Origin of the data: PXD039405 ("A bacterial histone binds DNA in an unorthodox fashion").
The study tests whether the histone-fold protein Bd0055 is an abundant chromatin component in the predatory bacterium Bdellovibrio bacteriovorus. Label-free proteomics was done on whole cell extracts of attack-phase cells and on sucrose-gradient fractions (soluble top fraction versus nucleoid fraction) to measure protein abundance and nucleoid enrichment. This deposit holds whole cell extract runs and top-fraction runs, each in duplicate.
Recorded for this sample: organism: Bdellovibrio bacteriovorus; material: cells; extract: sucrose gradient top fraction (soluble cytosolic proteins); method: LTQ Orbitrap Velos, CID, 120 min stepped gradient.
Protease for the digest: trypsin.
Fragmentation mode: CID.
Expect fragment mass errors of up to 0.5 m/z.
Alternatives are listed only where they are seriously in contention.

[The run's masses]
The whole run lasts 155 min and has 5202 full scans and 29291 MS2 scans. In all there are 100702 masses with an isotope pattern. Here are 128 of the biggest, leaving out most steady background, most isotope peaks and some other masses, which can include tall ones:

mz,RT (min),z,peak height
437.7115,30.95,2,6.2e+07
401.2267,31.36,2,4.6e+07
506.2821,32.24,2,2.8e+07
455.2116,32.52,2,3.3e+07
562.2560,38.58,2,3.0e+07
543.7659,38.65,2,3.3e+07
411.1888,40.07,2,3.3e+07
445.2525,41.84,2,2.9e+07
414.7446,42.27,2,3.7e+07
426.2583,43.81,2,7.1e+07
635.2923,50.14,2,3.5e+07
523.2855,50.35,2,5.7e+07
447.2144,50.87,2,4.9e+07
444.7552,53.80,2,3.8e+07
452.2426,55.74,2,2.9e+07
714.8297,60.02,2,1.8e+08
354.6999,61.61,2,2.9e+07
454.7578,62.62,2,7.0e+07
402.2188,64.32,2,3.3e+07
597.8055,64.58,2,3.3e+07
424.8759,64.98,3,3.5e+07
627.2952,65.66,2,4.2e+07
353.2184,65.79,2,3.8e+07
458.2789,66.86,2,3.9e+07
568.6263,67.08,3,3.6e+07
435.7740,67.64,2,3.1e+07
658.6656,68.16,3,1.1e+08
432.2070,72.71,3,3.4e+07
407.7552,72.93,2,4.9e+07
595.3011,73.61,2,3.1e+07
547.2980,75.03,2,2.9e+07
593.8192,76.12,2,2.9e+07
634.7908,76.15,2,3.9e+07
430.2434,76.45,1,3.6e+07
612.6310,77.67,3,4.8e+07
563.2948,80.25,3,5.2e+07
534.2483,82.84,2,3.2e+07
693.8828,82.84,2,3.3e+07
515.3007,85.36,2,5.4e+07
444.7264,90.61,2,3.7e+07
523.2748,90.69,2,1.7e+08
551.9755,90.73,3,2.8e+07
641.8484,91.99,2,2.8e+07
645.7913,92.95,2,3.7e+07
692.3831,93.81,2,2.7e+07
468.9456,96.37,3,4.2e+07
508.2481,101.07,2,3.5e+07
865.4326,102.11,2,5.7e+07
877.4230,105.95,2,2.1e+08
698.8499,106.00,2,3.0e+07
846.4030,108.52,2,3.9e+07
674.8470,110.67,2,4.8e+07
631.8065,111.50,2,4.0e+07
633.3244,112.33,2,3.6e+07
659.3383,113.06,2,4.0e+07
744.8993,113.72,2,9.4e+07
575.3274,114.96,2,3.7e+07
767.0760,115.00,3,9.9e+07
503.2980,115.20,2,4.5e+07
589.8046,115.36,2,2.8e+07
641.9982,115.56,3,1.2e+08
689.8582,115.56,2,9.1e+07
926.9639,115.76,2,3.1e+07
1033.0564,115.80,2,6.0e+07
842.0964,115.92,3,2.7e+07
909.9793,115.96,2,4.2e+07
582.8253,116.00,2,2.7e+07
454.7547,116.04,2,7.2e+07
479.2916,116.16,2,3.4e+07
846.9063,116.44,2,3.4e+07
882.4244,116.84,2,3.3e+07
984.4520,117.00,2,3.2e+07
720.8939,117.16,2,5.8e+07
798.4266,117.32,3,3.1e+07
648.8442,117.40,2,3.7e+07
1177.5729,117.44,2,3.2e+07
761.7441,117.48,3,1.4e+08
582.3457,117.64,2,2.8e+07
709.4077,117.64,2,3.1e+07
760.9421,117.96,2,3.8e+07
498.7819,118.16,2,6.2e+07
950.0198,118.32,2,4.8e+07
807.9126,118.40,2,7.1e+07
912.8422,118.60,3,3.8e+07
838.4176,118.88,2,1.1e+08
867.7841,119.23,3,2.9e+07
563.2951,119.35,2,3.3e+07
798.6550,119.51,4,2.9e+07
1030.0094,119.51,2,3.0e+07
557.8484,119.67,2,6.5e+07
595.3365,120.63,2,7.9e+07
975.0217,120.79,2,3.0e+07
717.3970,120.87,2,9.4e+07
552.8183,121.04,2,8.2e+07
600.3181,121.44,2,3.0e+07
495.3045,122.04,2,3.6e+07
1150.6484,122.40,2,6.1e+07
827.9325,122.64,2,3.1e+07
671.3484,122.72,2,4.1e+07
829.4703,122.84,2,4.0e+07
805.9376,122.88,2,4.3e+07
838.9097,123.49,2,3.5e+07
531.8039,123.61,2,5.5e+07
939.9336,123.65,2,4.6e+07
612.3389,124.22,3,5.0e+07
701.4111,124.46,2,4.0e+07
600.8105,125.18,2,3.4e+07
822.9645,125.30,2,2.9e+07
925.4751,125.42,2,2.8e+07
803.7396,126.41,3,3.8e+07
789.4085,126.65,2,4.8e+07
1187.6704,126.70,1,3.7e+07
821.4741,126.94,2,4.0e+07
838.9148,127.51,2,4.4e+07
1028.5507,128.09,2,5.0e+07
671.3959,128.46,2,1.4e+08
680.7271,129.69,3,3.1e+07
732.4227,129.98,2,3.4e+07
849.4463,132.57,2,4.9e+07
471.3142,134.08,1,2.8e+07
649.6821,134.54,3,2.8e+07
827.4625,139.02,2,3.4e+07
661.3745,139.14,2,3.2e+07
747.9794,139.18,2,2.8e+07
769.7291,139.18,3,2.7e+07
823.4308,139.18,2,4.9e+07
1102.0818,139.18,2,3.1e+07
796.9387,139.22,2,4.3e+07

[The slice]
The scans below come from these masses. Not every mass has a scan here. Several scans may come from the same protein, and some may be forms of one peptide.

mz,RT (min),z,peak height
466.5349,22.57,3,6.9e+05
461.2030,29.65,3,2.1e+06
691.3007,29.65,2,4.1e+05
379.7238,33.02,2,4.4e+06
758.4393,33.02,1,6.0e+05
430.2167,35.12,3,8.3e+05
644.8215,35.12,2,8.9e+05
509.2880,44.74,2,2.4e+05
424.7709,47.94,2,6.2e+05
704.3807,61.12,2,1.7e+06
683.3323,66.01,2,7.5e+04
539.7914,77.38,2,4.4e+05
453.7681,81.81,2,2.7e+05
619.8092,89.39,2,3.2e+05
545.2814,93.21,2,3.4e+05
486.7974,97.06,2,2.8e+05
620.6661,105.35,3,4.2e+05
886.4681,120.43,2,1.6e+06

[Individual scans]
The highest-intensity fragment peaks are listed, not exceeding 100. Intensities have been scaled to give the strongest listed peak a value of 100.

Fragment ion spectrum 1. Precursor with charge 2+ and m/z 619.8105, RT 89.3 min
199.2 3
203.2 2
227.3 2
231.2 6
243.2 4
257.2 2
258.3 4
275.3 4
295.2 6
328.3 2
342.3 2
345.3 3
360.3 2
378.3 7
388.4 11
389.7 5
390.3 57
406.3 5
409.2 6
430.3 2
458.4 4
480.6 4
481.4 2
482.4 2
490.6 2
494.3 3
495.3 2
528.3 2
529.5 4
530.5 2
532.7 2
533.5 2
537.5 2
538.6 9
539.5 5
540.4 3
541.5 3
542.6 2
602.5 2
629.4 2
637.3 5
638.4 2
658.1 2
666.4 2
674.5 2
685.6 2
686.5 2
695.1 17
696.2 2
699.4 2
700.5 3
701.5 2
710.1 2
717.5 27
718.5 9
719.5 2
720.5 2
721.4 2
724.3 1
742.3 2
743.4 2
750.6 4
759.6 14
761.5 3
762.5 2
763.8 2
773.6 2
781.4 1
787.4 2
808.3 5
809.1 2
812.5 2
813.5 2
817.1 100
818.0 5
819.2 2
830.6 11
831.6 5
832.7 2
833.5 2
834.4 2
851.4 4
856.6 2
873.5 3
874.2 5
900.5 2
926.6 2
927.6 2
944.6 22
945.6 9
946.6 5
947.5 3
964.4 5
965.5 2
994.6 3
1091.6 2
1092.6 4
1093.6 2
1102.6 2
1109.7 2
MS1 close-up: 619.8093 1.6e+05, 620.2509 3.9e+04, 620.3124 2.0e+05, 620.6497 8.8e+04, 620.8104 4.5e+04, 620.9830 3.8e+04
First choice: M(ox)M(ox)NLDTLLQK [99%]
From: 2-oxoadipate dioxygenase/decarboxylase (Bd2420, Q6MKH3)
Fragment annotation: y2-H2O (257.2), y2-NH3 (258.3), y2 (275.3), b2 (295.2), y3 (388.4), b3 (409.2), a4 (494.3), b5 (637.3), b5 isotope (638.4), y6-H2O (699.4), y6-NH3 (700.5), y6 (717.5), y6 isotope (718.5), y7 (830.6), y7 isotope (831.6), b7-NH3 (834.4), b7 (851.4), y8-NH3 (927.6), y8 (944.6), y8 isotope (945.6), y9 (1091.6), b9 (1092.6), b9 isotope (1093.6)

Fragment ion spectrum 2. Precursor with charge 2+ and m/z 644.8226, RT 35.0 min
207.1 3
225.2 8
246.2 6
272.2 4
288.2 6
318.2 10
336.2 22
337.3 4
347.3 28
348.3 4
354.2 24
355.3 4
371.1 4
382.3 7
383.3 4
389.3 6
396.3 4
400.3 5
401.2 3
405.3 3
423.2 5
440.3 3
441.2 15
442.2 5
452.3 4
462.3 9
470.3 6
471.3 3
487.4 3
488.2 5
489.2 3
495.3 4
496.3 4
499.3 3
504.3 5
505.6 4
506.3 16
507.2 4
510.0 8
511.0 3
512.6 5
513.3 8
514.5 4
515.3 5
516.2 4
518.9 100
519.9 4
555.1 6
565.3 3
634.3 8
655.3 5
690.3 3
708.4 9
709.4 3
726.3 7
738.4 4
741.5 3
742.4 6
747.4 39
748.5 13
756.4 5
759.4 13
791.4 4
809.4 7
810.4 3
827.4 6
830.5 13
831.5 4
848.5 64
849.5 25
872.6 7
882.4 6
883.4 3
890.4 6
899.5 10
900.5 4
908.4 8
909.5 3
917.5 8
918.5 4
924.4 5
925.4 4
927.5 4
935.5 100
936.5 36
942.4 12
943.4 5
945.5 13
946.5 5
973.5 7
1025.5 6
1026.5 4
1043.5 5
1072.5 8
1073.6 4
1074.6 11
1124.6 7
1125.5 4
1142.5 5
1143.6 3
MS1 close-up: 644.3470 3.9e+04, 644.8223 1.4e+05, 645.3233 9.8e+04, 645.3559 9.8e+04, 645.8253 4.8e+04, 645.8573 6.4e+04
First choice: SEHSTITADTVK [99%]
From: Uncharacterized protein (Bd3499, Q6MHP1)
Fragment annotation: y2 (246.2), y6++ (318.2), b3-H2O (336.2), y3 (347.3), b3 (354.2), b3 isotope (355.3), b4-H2O (423.2), b4 (441.2), b4 isotope (442.2), y4 (462.3), y5-H2O (515.3), y6 (634.3), b6 (655.3), b7-H2O (738.4), y7 (747.4), y7 isotope (748.5), b7 (756.4), b8-H2O (809.4), b8-H2O isotope (810.4), b8 (827.4), y8-H2O (830.5), y8 (848.5), y8 isotope (849.5), y9-H2O (917.5), b9-H2O (924.4), b9-H2O isotope (925.4), y9 (935.5), y9 isotope (936.5), b9 (942.4), b9 isotope (943.4), b10-H2O (1025.5), b10-H2O isotope (1026.5), b10 (1043.5), y10 (1072.5), y10 isotope (1073.6), b11-H2O (1124.6), b11-H2O isotope (1125.5), b11 (1142.5), b11 isotope (1143.6)

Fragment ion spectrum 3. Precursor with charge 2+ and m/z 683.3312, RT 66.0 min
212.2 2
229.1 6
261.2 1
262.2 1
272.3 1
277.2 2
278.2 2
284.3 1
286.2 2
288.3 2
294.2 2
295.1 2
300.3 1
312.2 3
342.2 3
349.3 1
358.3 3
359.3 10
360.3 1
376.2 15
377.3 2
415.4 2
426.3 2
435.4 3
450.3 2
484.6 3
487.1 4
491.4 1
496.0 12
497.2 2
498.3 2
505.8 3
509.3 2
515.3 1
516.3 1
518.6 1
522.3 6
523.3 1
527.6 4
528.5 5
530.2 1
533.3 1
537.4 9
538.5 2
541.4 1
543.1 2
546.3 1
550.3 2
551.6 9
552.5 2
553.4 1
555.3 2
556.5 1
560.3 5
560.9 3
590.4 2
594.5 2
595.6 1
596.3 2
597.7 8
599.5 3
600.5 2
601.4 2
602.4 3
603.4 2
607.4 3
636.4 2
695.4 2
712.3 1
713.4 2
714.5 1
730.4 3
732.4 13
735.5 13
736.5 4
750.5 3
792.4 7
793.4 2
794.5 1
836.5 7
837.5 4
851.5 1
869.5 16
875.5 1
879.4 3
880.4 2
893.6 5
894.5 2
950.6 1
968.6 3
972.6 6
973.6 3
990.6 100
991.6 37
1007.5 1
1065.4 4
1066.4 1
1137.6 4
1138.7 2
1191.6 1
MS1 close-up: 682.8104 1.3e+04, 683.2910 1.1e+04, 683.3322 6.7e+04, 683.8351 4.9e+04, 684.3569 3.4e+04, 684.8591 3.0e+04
First choice: NNM(ox)PGTVNYALR [99%]
From: Uncharacterized protein (Bd0075, Q6MRK3)
Fragment annotation: b2-NH3 (212.2), b2 (229.1), y3-NH3 (342.2), b3-H2O (358.3), y3 (359.3), y3 isotope (360.3), b3 (376.2), b3 isotope (377.3), y9++ (496.0), y4 (522.3), y4 isotope (523.3), b7-NH3 (713.4), b7 (730.4), y6 (735.5), y6 isotope (736.5), y7 (836.5), y7 isotope (837.5), y8 (893.6), y8 isotope (894.5), y9-H2O (972.6), y9 (990.6), y9 isotope (991.6), y10 (1137.6), y10 isotope (1138.7)

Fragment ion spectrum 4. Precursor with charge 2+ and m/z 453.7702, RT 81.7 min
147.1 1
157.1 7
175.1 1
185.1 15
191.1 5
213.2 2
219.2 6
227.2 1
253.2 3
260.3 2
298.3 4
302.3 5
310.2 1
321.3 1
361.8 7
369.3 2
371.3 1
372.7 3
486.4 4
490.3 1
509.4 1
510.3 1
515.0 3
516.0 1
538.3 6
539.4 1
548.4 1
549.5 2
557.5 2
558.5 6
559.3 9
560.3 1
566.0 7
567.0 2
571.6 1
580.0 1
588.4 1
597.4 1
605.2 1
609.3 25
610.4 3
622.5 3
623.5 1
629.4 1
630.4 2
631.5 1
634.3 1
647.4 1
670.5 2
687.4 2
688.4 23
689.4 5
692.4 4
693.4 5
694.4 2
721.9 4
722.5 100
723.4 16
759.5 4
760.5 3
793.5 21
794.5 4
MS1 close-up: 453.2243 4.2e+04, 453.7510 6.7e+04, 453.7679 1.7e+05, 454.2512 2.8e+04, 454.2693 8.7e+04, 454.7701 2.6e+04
First choice: IALAEVYK [99%]
From: Uncharacterized protein (Bd0075, Q6MRK3)
Fragment annotation: a2 (157.1), b2 (185.1), b3 (298.3), y6++ (361.8), b4 (369.3), y4 (538.3), y4 isotope (539.4), y5 (609.3), y5 isotope (610.4), y6 (722.5), y6 isotope (723.4), b7 (760.5), y7 (793.5), y7 isotope (794.5)

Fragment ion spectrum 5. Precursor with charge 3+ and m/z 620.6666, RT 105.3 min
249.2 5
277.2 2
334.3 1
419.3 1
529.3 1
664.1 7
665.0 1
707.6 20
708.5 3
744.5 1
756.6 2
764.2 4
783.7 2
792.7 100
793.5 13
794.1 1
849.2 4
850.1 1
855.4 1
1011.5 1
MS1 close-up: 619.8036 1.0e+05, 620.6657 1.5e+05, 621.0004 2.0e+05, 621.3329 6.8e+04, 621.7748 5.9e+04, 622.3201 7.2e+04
First choice: YLGLSPNALDRAEIEAK [90%]
From: Uncharacterized protein (Bd0075, Q6MRK3)
Fragment annotation: a2 (249.2), b2 (277.2), y12++ (664.1), y13++ (707.6), y14++ (764.2), y15++ (792.7)

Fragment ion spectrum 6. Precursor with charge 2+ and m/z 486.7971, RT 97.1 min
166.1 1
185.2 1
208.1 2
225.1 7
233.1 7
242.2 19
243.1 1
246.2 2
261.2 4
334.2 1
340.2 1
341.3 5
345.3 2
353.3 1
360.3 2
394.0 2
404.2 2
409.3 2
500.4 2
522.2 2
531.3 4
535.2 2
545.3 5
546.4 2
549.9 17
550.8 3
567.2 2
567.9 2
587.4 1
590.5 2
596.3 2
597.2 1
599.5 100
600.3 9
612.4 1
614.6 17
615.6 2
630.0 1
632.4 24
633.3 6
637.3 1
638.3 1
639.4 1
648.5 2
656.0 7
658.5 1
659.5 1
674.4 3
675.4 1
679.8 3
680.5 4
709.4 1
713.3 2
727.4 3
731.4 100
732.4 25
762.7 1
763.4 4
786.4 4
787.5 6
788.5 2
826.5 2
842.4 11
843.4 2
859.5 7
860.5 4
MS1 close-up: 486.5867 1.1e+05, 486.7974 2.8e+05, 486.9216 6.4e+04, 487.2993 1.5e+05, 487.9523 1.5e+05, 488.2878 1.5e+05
First choice: IQVTWVVK [99%]
From: Uncharacterized protein (Bd0075, Q6MRK3)
Fragment annotation: b2-NH3 (225.1), b2 (242.2), b3 (341.3), y3 (345.3), y4 (531.3), y5 (632.4), y5 isotope (633.3), b6 (727.4), y6 (731.4), y6 isotope (732.4), y7-NH3 (842.4), y7-NH3 isotope (843.4), y7 (859.5), y7 isotope (860.5)

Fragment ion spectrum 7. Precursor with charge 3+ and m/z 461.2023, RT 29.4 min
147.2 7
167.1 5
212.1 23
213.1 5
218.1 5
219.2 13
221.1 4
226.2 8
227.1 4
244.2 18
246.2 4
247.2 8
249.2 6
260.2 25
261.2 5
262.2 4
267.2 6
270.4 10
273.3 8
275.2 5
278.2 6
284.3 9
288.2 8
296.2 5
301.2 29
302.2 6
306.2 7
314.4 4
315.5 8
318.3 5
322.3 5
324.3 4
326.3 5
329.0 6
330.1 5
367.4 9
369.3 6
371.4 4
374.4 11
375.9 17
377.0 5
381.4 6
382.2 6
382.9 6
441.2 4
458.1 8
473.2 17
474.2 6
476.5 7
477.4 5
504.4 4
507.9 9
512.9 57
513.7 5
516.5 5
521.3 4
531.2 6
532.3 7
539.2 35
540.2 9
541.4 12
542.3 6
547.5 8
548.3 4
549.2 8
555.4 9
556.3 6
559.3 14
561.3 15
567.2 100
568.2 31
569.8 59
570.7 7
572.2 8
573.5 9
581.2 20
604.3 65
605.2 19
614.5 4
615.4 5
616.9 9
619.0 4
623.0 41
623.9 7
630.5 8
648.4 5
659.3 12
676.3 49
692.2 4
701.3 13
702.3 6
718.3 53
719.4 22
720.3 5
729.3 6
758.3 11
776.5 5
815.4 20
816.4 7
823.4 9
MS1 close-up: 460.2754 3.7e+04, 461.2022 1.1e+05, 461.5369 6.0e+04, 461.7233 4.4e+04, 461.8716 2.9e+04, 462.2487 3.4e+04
First choice: HYEHPNMDNPK [99%]
From: 2-oxoadipate dioxygenase/decarboxylase (Bd2420, Q6MKH3)
Fragment annotation: y1 (147.2), y2-H2O (226.2), y2 (244.2), b4++ (284.3), b2 (301.2), y4 (473.2), y4 isotope (474.2), b8++ (512.9), a4 (539.2), y9++ (541.4), b4-H2O (549.2), b4 (567.2), b4 isotope (568.2), b9++ (569.8), y5 (604.3), y5 isotope (605.2), y10++ (623.0), y6-NH3 (701.3), y6-NH3 isotope (702.3), y6 (718.3), y6 isotope (719.4), y7 (815.4), y7 isotope (816.4)

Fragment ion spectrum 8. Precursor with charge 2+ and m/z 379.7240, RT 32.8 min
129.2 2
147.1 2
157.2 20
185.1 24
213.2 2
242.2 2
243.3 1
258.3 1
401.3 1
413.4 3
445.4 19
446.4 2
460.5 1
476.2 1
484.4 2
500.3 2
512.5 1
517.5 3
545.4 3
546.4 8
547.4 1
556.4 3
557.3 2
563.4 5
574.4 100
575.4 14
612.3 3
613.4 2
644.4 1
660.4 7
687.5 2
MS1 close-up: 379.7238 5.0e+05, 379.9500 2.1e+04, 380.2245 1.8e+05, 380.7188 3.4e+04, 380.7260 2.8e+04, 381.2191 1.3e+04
First choice: ALEVAQK [98%]
From: Uncharacterized protein (Bd0075, Q6MRK3)
Fragment annotation: y1 (147.1), a2 (157.2), b2 (185.1), b4 (413.4), y4 (445.4), y4 isotope (446.4), b5 (484.4), y5-H2O (556.4), y5 (574.4), y5 isotope (575.4), b6 (612.3)

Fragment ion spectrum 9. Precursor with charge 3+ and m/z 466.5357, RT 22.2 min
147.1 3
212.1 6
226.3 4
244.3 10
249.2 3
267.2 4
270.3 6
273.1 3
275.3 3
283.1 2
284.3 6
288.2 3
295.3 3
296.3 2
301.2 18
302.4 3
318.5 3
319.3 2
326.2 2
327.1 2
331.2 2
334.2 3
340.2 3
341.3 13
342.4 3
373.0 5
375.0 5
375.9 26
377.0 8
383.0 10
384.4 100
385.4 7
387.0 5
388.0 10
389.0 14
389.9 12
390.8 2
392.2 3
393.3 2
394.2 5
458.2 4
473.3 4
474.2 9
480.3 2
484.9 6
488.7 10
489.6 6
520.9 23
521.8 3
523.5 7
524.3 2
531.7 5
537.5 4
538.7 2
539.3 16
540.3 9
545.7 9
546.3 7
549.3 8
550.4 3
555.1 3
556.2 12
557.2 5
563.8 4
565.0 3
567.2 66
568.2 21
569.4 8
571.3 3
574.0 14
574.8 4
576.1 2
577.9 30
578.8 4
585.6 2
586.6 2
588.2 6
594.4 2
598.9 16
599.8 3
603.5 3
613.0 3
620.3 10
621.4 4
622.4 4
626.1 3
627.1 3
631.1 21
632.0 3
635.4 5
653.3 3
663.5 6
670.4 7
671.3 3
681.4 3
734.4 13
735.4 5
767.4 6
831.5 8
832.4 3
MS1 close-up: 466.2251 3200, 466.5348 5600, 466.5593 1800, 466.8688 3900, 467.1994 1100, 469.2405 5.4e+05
Against scan 7, this peptide measures about 16.00 Da heavier. The peaks in common include that scan's b2, b4, y1, y2 and y4. Moved by the same mass, divided by the ion's charge: scan 7's b8++ to 520.9, b9++ to 577.9, y5 to 620.3, y6 to 734.4, y7 to 831.5.
First choice: HYEHPNM(ox)DNPK [99%]
From: 2-oxoadipate dioxygenase/decarboxylase (Bd2420, Q6MKH3)
Fragment annotation: y1 (147.1), y2 (244.3), b2 (301.2), y3-NH3 (341.3), y4 (473.3), b8++ (520.9), a4 (539.3), b4 (567.2), b4 isotope (568.2), b9++ (577.9), y5 (620.3), y5 isotope (621.4), y10++ (631.1), y6 (734.4), y6 isotope (735.4), y7 (831.5), y7 isotope (832.4)

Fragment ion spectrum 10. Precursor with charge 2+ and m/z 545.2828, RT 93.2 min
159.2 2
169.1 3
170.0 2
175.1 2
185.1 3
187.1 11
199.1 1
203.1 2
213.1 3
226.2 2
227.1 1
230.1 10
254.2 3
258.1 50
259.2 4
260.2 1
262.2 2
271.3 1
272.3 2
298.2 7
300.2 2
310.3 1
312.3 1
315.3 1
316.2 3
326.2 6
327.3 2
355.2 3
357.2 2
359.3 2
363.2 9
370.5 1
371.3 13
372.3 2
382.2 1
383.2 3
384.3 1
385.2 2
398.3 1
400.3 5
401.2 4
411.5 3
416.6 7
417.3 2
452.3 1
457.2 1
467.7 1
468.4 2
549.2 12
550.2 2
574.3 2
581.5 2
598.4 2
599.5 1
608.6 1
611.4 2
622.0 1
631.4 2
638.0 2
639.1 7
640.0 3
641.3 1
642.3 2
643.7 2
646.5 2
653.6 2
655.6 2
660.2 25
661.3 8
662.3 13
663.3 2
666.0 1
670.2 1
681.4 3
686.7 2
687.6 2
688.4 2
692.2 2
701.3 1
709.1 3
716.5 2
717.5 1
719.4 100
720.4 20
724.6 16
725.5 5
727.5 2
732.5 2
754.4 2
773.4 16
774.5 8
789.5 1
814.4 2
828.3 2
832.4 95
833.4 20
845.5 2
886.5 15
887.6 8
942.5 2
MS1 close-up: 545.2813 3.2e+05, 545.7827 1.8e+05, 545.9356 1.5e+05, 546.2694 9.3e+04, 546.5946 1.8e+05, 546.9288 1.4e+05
First choice: AWLGLGESEK [99%]
From: Uncharacterized protein (Bd0075, Q6MRK3)
Fragment annotation: a2 (230.1), b2 (258.1), y3 (363.2), b3 (371.3), b3 isotope (372.3), a4 (400.3), y5 (549.2), y5 isotope (550.2), b6 (598.4), y6 (662.3), y6 isotope (663.3), y7 (719.4), y7 isotope (720.4), b7 (727.5), b8 (814.4), y8 (832.4), y8 isotope (833.4)

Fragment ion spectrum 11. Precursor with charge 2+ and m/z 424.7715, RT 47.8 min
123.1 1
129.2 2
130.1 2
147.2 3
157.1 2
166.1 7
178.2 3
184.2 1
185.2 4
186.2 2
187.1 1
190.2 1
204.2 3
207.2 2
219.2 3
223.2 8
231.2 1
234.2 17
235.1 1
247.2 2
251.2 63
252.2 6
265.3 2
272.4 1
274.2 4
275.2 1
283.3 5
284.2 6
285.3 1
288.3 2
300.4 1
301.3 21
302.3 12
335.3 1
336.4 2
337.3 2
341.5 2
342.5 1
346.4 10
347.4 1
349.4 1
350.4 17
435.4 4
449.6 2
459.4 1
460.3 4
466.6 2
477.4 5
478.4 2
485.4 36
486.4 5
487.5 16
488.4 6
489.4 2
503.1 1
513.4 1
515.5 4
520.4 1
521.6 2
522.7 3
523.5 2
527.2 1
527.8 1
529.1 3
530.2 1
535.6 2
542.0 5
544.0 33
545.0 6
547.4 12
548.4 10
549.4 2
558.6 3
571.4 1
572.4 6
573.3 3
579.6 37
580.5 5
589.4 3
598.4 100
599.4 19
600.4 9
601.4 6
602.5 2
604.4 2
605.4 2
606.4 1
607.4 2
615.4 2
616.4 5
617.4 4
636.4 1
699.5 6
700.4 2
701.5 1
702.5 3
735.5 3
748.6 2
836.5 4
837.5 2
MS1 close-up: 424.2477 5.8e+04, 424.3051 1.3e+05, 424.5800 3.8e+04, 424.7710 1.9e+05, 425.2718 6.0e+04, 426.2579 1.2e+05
First choice: IHLLAPGK [99%]
From: Uncharacterized protein (Bd0075, Q6MRK3)
Fragment annotation: y1-NH3 (130.1), y1 (147.2), y2 (204.2), a2 (223.2), b2 (251.2), y3-H2O (283.3), y3-NH3 (284.2), y3 (301.3), b3-H2O (346.4), b4 (477.4), b4 isotope (478.4), y5 (485.4), y5 isotope (486.4), b5 (548.4), b5 isotope (549.4), y6 (598.4), y6 isotope (599.4), b7 (702.5), y7 (735.5)

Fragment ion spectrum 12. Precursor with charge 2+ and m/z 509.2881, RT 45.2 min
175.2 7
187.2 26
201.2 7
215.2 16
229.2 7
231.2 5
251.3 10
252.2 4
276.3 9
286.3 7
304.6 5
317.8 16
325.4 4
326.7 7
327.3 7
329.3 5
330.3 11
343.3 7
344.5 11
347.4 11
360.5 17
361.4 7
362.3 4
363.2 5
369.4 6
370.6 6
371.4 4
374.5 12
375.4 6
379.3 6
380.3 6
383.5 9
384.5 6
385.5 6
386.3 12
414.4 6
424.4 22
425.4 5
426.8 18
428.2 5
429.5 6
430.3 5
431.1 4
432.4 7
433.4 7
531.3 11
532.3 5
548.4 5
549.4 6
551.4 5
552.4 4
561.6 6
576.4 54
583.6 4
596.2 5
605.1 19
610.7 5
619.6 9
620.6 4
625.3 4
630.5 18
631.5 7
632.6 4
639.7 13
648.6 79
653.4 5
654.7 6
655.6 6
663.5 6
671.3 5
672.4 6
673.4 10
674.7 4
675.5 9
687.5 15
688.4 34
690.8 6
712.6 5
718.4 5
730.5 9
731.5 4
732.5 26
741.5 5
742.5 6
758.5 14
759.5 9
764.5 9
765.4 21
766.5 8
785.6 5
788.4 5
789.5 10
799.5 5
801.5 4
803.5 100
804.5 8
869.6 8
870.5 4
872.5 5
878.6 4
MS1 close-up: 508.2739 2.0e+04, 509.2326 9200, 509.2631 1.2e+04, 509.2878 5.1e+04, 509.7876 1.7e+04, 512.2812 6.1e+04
First choice: TIAGVTQATR [99%]
From: Uncharacterized protein (Bd0075, Q6MRK3)
Fragment annotation: y1 (175.2), a2 (187.2), b2 (215.2), y2 (276.3), b3 (286.3), y3-NH3 (330.3), b4 (343.3), y3 (347.4), y5 (576.4), b7-H2O (653.4), y6 (675.5), y7 (732.5), b8 (742.5), y8 (803.5), y8 isotope (804.5)

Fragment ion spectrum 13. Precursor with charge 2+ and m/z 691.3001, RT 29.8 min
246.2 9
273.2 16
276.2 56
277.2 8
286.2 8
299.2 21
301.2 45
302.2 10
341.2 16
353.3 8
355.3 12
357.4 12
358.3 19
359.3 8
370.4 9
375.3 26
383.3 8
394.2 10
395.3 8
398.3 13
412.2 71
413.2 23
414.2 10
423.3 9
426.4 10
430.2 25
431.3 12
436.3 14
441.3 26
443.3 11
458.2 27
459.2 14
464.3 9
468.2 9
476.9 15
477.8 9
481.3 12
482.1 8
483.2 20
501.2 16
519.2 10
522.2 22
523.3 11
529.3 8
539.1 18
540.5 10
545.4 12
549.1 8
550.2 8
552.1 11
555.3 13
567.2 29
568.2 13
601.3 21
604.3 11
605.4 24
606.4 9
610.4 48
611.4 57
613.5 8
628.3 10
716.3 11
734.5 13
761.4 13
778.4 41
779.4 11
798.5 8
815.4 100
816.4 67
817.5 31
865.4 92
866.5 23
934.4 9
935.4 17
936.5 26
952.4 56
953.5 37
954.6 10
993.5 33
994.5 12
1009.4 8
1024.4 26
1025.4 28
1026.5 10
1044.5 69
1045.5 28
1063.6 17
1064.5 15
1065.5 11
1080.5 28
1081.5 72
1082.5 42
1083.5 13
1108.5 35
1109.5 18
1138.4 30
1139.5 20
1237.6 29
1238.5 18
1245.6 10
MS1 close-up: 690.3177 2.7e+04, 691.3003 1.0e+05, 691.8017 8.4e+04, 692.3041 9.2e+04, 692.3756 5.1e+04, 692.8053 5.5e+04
The same neutral mass as scan 7, at another charge and at about the same time. The peaks in common include that scan's b2, b4, y5 and y7.
First choice: HYEHPNMDNPK [99%]
From: 2-oxoadipate dioxygenase/decarboxylase (Bd2420, Q6MKH3)
Fragment annotation: a2 (273.2), b2 (301.2), y3-NH3 (341.2), y3 (358.3), b3-H2O (412.2), b3-H2O isotope (413.2), b3 (430.2), y8++ (476.9), b4 (567.2), b4 isotope (568.2), y5 (604.3), b6 (778.4), b6 isotope (779.4), y7 (815.4), y7 isotope (816.4), y8-NH3 (935.4), y8 (952.4), y8 isotope (953.5), b8 (1024.4), y9 (1081.5), y9 isotope (1082.5), b9 (1138.4), b9 isotope (1139.5)

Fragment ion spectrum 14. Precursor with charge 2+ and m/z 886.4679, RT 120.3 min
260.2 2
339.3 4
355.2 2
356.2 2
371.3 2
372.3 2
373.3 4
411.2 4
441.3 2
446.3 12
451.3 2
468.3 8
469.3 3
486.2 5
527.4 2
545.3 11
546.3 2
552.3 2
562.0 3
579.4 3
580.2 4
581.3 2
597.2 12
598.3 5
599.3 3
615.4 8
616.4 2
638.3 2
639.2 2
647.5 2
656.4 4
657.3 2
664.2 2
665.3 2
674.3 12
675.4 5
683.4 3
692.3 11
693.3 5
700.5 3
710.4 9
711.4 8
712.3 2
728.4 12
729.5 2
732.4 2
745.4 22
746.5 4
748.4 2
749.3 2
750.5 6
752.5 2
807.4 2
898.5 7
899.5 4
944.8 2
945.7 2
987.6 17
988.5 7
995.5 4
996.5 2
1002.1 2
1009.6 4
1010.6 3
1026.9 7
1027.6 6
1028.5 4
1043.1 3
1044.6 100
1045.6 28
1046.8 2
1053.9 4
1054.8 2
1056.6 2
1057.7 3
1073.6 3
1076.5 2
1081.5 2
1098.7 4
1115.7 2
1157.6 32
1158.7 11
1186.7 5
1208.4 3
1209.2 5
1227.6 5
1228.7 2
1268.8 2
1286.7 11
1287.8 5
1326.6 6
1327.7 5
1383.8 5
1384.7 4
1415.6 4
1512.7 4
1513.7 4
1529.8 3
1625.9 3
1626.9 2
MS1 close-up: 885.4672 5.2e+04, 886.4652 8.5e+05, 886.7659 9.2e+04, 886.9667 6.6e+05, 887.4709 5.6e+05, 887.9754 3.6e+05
First choice: unidentified

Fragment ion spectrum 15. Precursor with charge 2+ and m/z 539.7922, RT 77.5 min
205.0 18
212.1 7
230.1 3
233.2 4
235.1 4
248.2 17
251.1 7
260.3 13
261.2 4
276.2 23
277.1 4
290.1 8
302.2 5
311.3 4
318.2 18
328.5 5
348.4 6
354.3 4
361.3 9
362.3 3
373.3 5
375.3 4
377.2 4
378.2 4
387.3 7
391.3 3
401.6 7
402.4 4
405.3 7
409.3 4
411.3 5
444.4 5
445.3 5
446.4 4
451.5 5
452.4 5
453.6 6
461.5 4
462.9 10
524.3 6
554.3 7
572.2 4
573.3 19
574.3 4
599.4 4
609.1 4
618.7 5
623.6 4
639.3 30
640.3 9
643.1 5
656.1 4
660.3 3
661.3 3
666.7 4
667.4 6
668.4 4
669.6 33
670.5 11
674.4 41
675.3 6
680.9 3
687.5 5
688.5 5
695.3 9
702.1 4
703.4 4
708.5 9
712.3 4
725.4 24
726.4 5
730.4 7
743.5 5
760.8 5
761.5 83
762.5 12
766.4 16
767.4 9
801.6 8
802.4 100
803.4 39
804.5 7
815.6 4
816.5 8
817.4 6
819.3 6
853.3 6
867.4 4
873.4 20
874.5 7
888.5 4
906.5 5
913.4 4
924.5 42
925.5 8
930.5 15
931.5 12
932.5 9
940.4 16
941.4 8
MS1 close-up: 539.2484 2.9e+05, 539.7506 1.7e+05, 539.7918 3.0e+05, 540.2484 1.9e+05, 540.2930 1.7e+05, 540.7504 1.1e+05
First choice: GPYSTEAILK [99%]
From: Uncharacterized protein (Bd0075, Q6MRK3)
Fragment annotation: y2 (260.3), a3 (290.1), b3 (318.2), y3 (373.3), a4 (377.2), b4-H2O (387.3), y4 (444.4), y8++ (462.9), y5 (573.3), y5 isotope (574.3), y6 (674.4), y6 isotope (675.3), y7 (761.5), y7 isotope (762.5), b8 (819.3), y8-H2O (906.5), y8 (924.5), y8 isotope (925.5)

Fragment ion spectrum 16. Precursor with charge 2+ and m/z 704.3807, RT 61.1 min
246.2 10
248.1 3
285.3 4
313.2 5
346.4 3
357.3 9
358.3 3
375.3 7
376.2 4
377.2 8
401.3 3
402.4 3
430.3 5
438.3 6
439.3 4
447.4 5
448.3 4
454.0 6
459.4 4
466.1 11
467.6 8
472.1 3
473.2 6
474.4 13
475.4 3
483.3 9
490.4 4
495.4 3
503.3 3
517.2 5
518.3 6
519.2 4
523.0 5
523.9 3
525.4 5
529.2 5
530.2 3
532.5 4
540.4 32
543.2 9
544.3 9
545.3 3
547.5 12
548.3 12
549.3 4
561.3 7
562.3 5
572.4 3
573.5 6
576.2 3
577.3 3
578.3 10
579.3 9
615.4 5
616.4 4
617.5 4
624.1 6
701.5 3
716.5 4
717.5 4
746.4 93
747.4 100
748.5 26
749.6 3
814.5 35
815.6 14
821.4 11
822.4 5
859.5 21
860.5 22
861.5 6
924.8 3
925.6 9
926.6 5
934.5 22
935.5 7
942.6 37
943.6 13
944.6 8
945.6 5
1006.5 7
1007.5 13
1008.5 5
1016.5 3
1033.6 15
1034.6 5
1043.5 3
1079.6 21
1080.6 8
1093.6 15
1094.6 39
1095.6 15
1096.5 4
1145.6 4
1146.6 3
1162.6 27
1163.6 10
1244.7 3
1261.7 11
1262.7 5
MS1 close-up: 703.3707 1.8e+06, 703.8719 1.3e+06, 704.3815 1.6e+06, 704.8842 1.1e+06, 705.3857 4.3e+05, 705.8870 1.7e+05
First choice: AEQHQLNIVEVK [99%]
From: Uncharacterized protein (Bd3499, Q6MHP1)
Fragment annotation: y2 (246.2), y3-H2O (357.3), y3 (375.3), a4 (438.3), b4 (466.1), y4 (474.4), y4 isotope (475.4), y9++ (540.4), b5-H2O (576.2), y6 (701.5), y7 (814.5), y7 isotope (815.6), b7 (821.4), b7 isotope (822.4), y8-NH3 (925.6), y8-NH3 isotope (926.6), b8 (934.5), b8 isotope (935.5), y8 (942.6), y8 isotope (943.6), b9-NH3 (1016.5), b9 (1033.6), b9 isotope (1034.6), y9 (1079.6), y9 isotope (1080.6), b10-NH3 (1145.6), b10-NH3 isotope (1146.6), b10 (1162.6), b10 isotope (1163.6), b11-NH3 (1244.7), b11 (1261.7), b11 isotope (1262.7)

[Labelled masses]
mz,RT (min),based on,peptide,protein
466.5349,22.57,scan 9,HYEHPNM(ox)DNPK,2-oxoadipate dioxygenase/decarboxylase (Q6MKH3)
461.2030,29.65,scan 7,HYEHPNMDNPK,2-oxoadipate dioxygenase/decarboxylase (Q6MKH3)
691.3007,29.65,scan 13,HYEHPNMDNPK,2-oxoadipate dioxygenase/decarboxylase (Q6MKH3)
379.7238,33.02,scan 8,ALEVAQK,Uncharacterized protein (Q6MRK3)
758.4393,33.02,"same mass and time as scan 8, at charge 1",ALEVAQK,Uncharacterized protein (Q6MRK3)
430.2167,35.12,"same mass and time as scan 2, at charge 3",SEHSTITADTVK,Uncharacterized protein (Q6MHP1)
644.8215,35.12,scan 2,SEHSTITADTVK,Uncharacterized protein (Q6MHP1)
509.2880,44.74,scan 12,TIAGVTQATR,Uncharacterized protein (Q6MRK3)
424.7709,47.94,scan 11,IHLLAPGK,Uncharacterized protein (Q6MRK3)
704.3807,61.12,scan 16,AEQHQLNIVEVK,Uncharacterized protein (Q6MHP1)
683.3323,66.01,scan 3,NNM(ox)PGTVNYALR,Uncharacterized protein (Q6MRK3)
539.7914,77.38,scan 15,GPYSTEAILK,Uncharacterized protein (Q6MRK3)
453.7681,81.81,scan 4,IALAEVYK,Uncharacterized protein (Q6MRK3)
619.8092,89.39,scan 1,M(ox)M(ox)NLDTLLQK,2-oxoadipate dioxygenase/decarboxylase (Q6MKH3)
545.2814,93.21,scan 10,AWLGLGESEK,Uncharacterized protein (Q6MRK3)
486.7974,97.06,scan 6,IQVTWVVK,Uncharacterized protein (Q6MRK3)
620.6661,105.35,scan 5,YLGLSPNALDRAEIEAK,Uncharacterized protein (Q6MRK3)
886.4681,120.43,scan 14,unassigned,-

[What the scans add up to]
- Scans 1, 7, 9 and 13: 2 peptides of 2-oxoadipate dioxygenase/decarboxylase (Bd2420, Q6MKH3). These scans cover residues 1-10 and 82-92 of its 267 residues.
- Scans 2 and 16: 2 peptides of Uncharacterized protein (Bd3499, Q6MHP1). These scans cover residues 31-42 and 92-103 of its 103 residues.
- Scans 3, 4, 5, 6, 8, 10, 11, 12 and 15: 9 peptides of Uncharacterized protein (Bd0075, Q6MRK3). These scans cover residues 20-27, 35-44, 212-219, 292-301, 472-478, 625-636, 733-740, 765-774 and 959-975 of its 981 residues.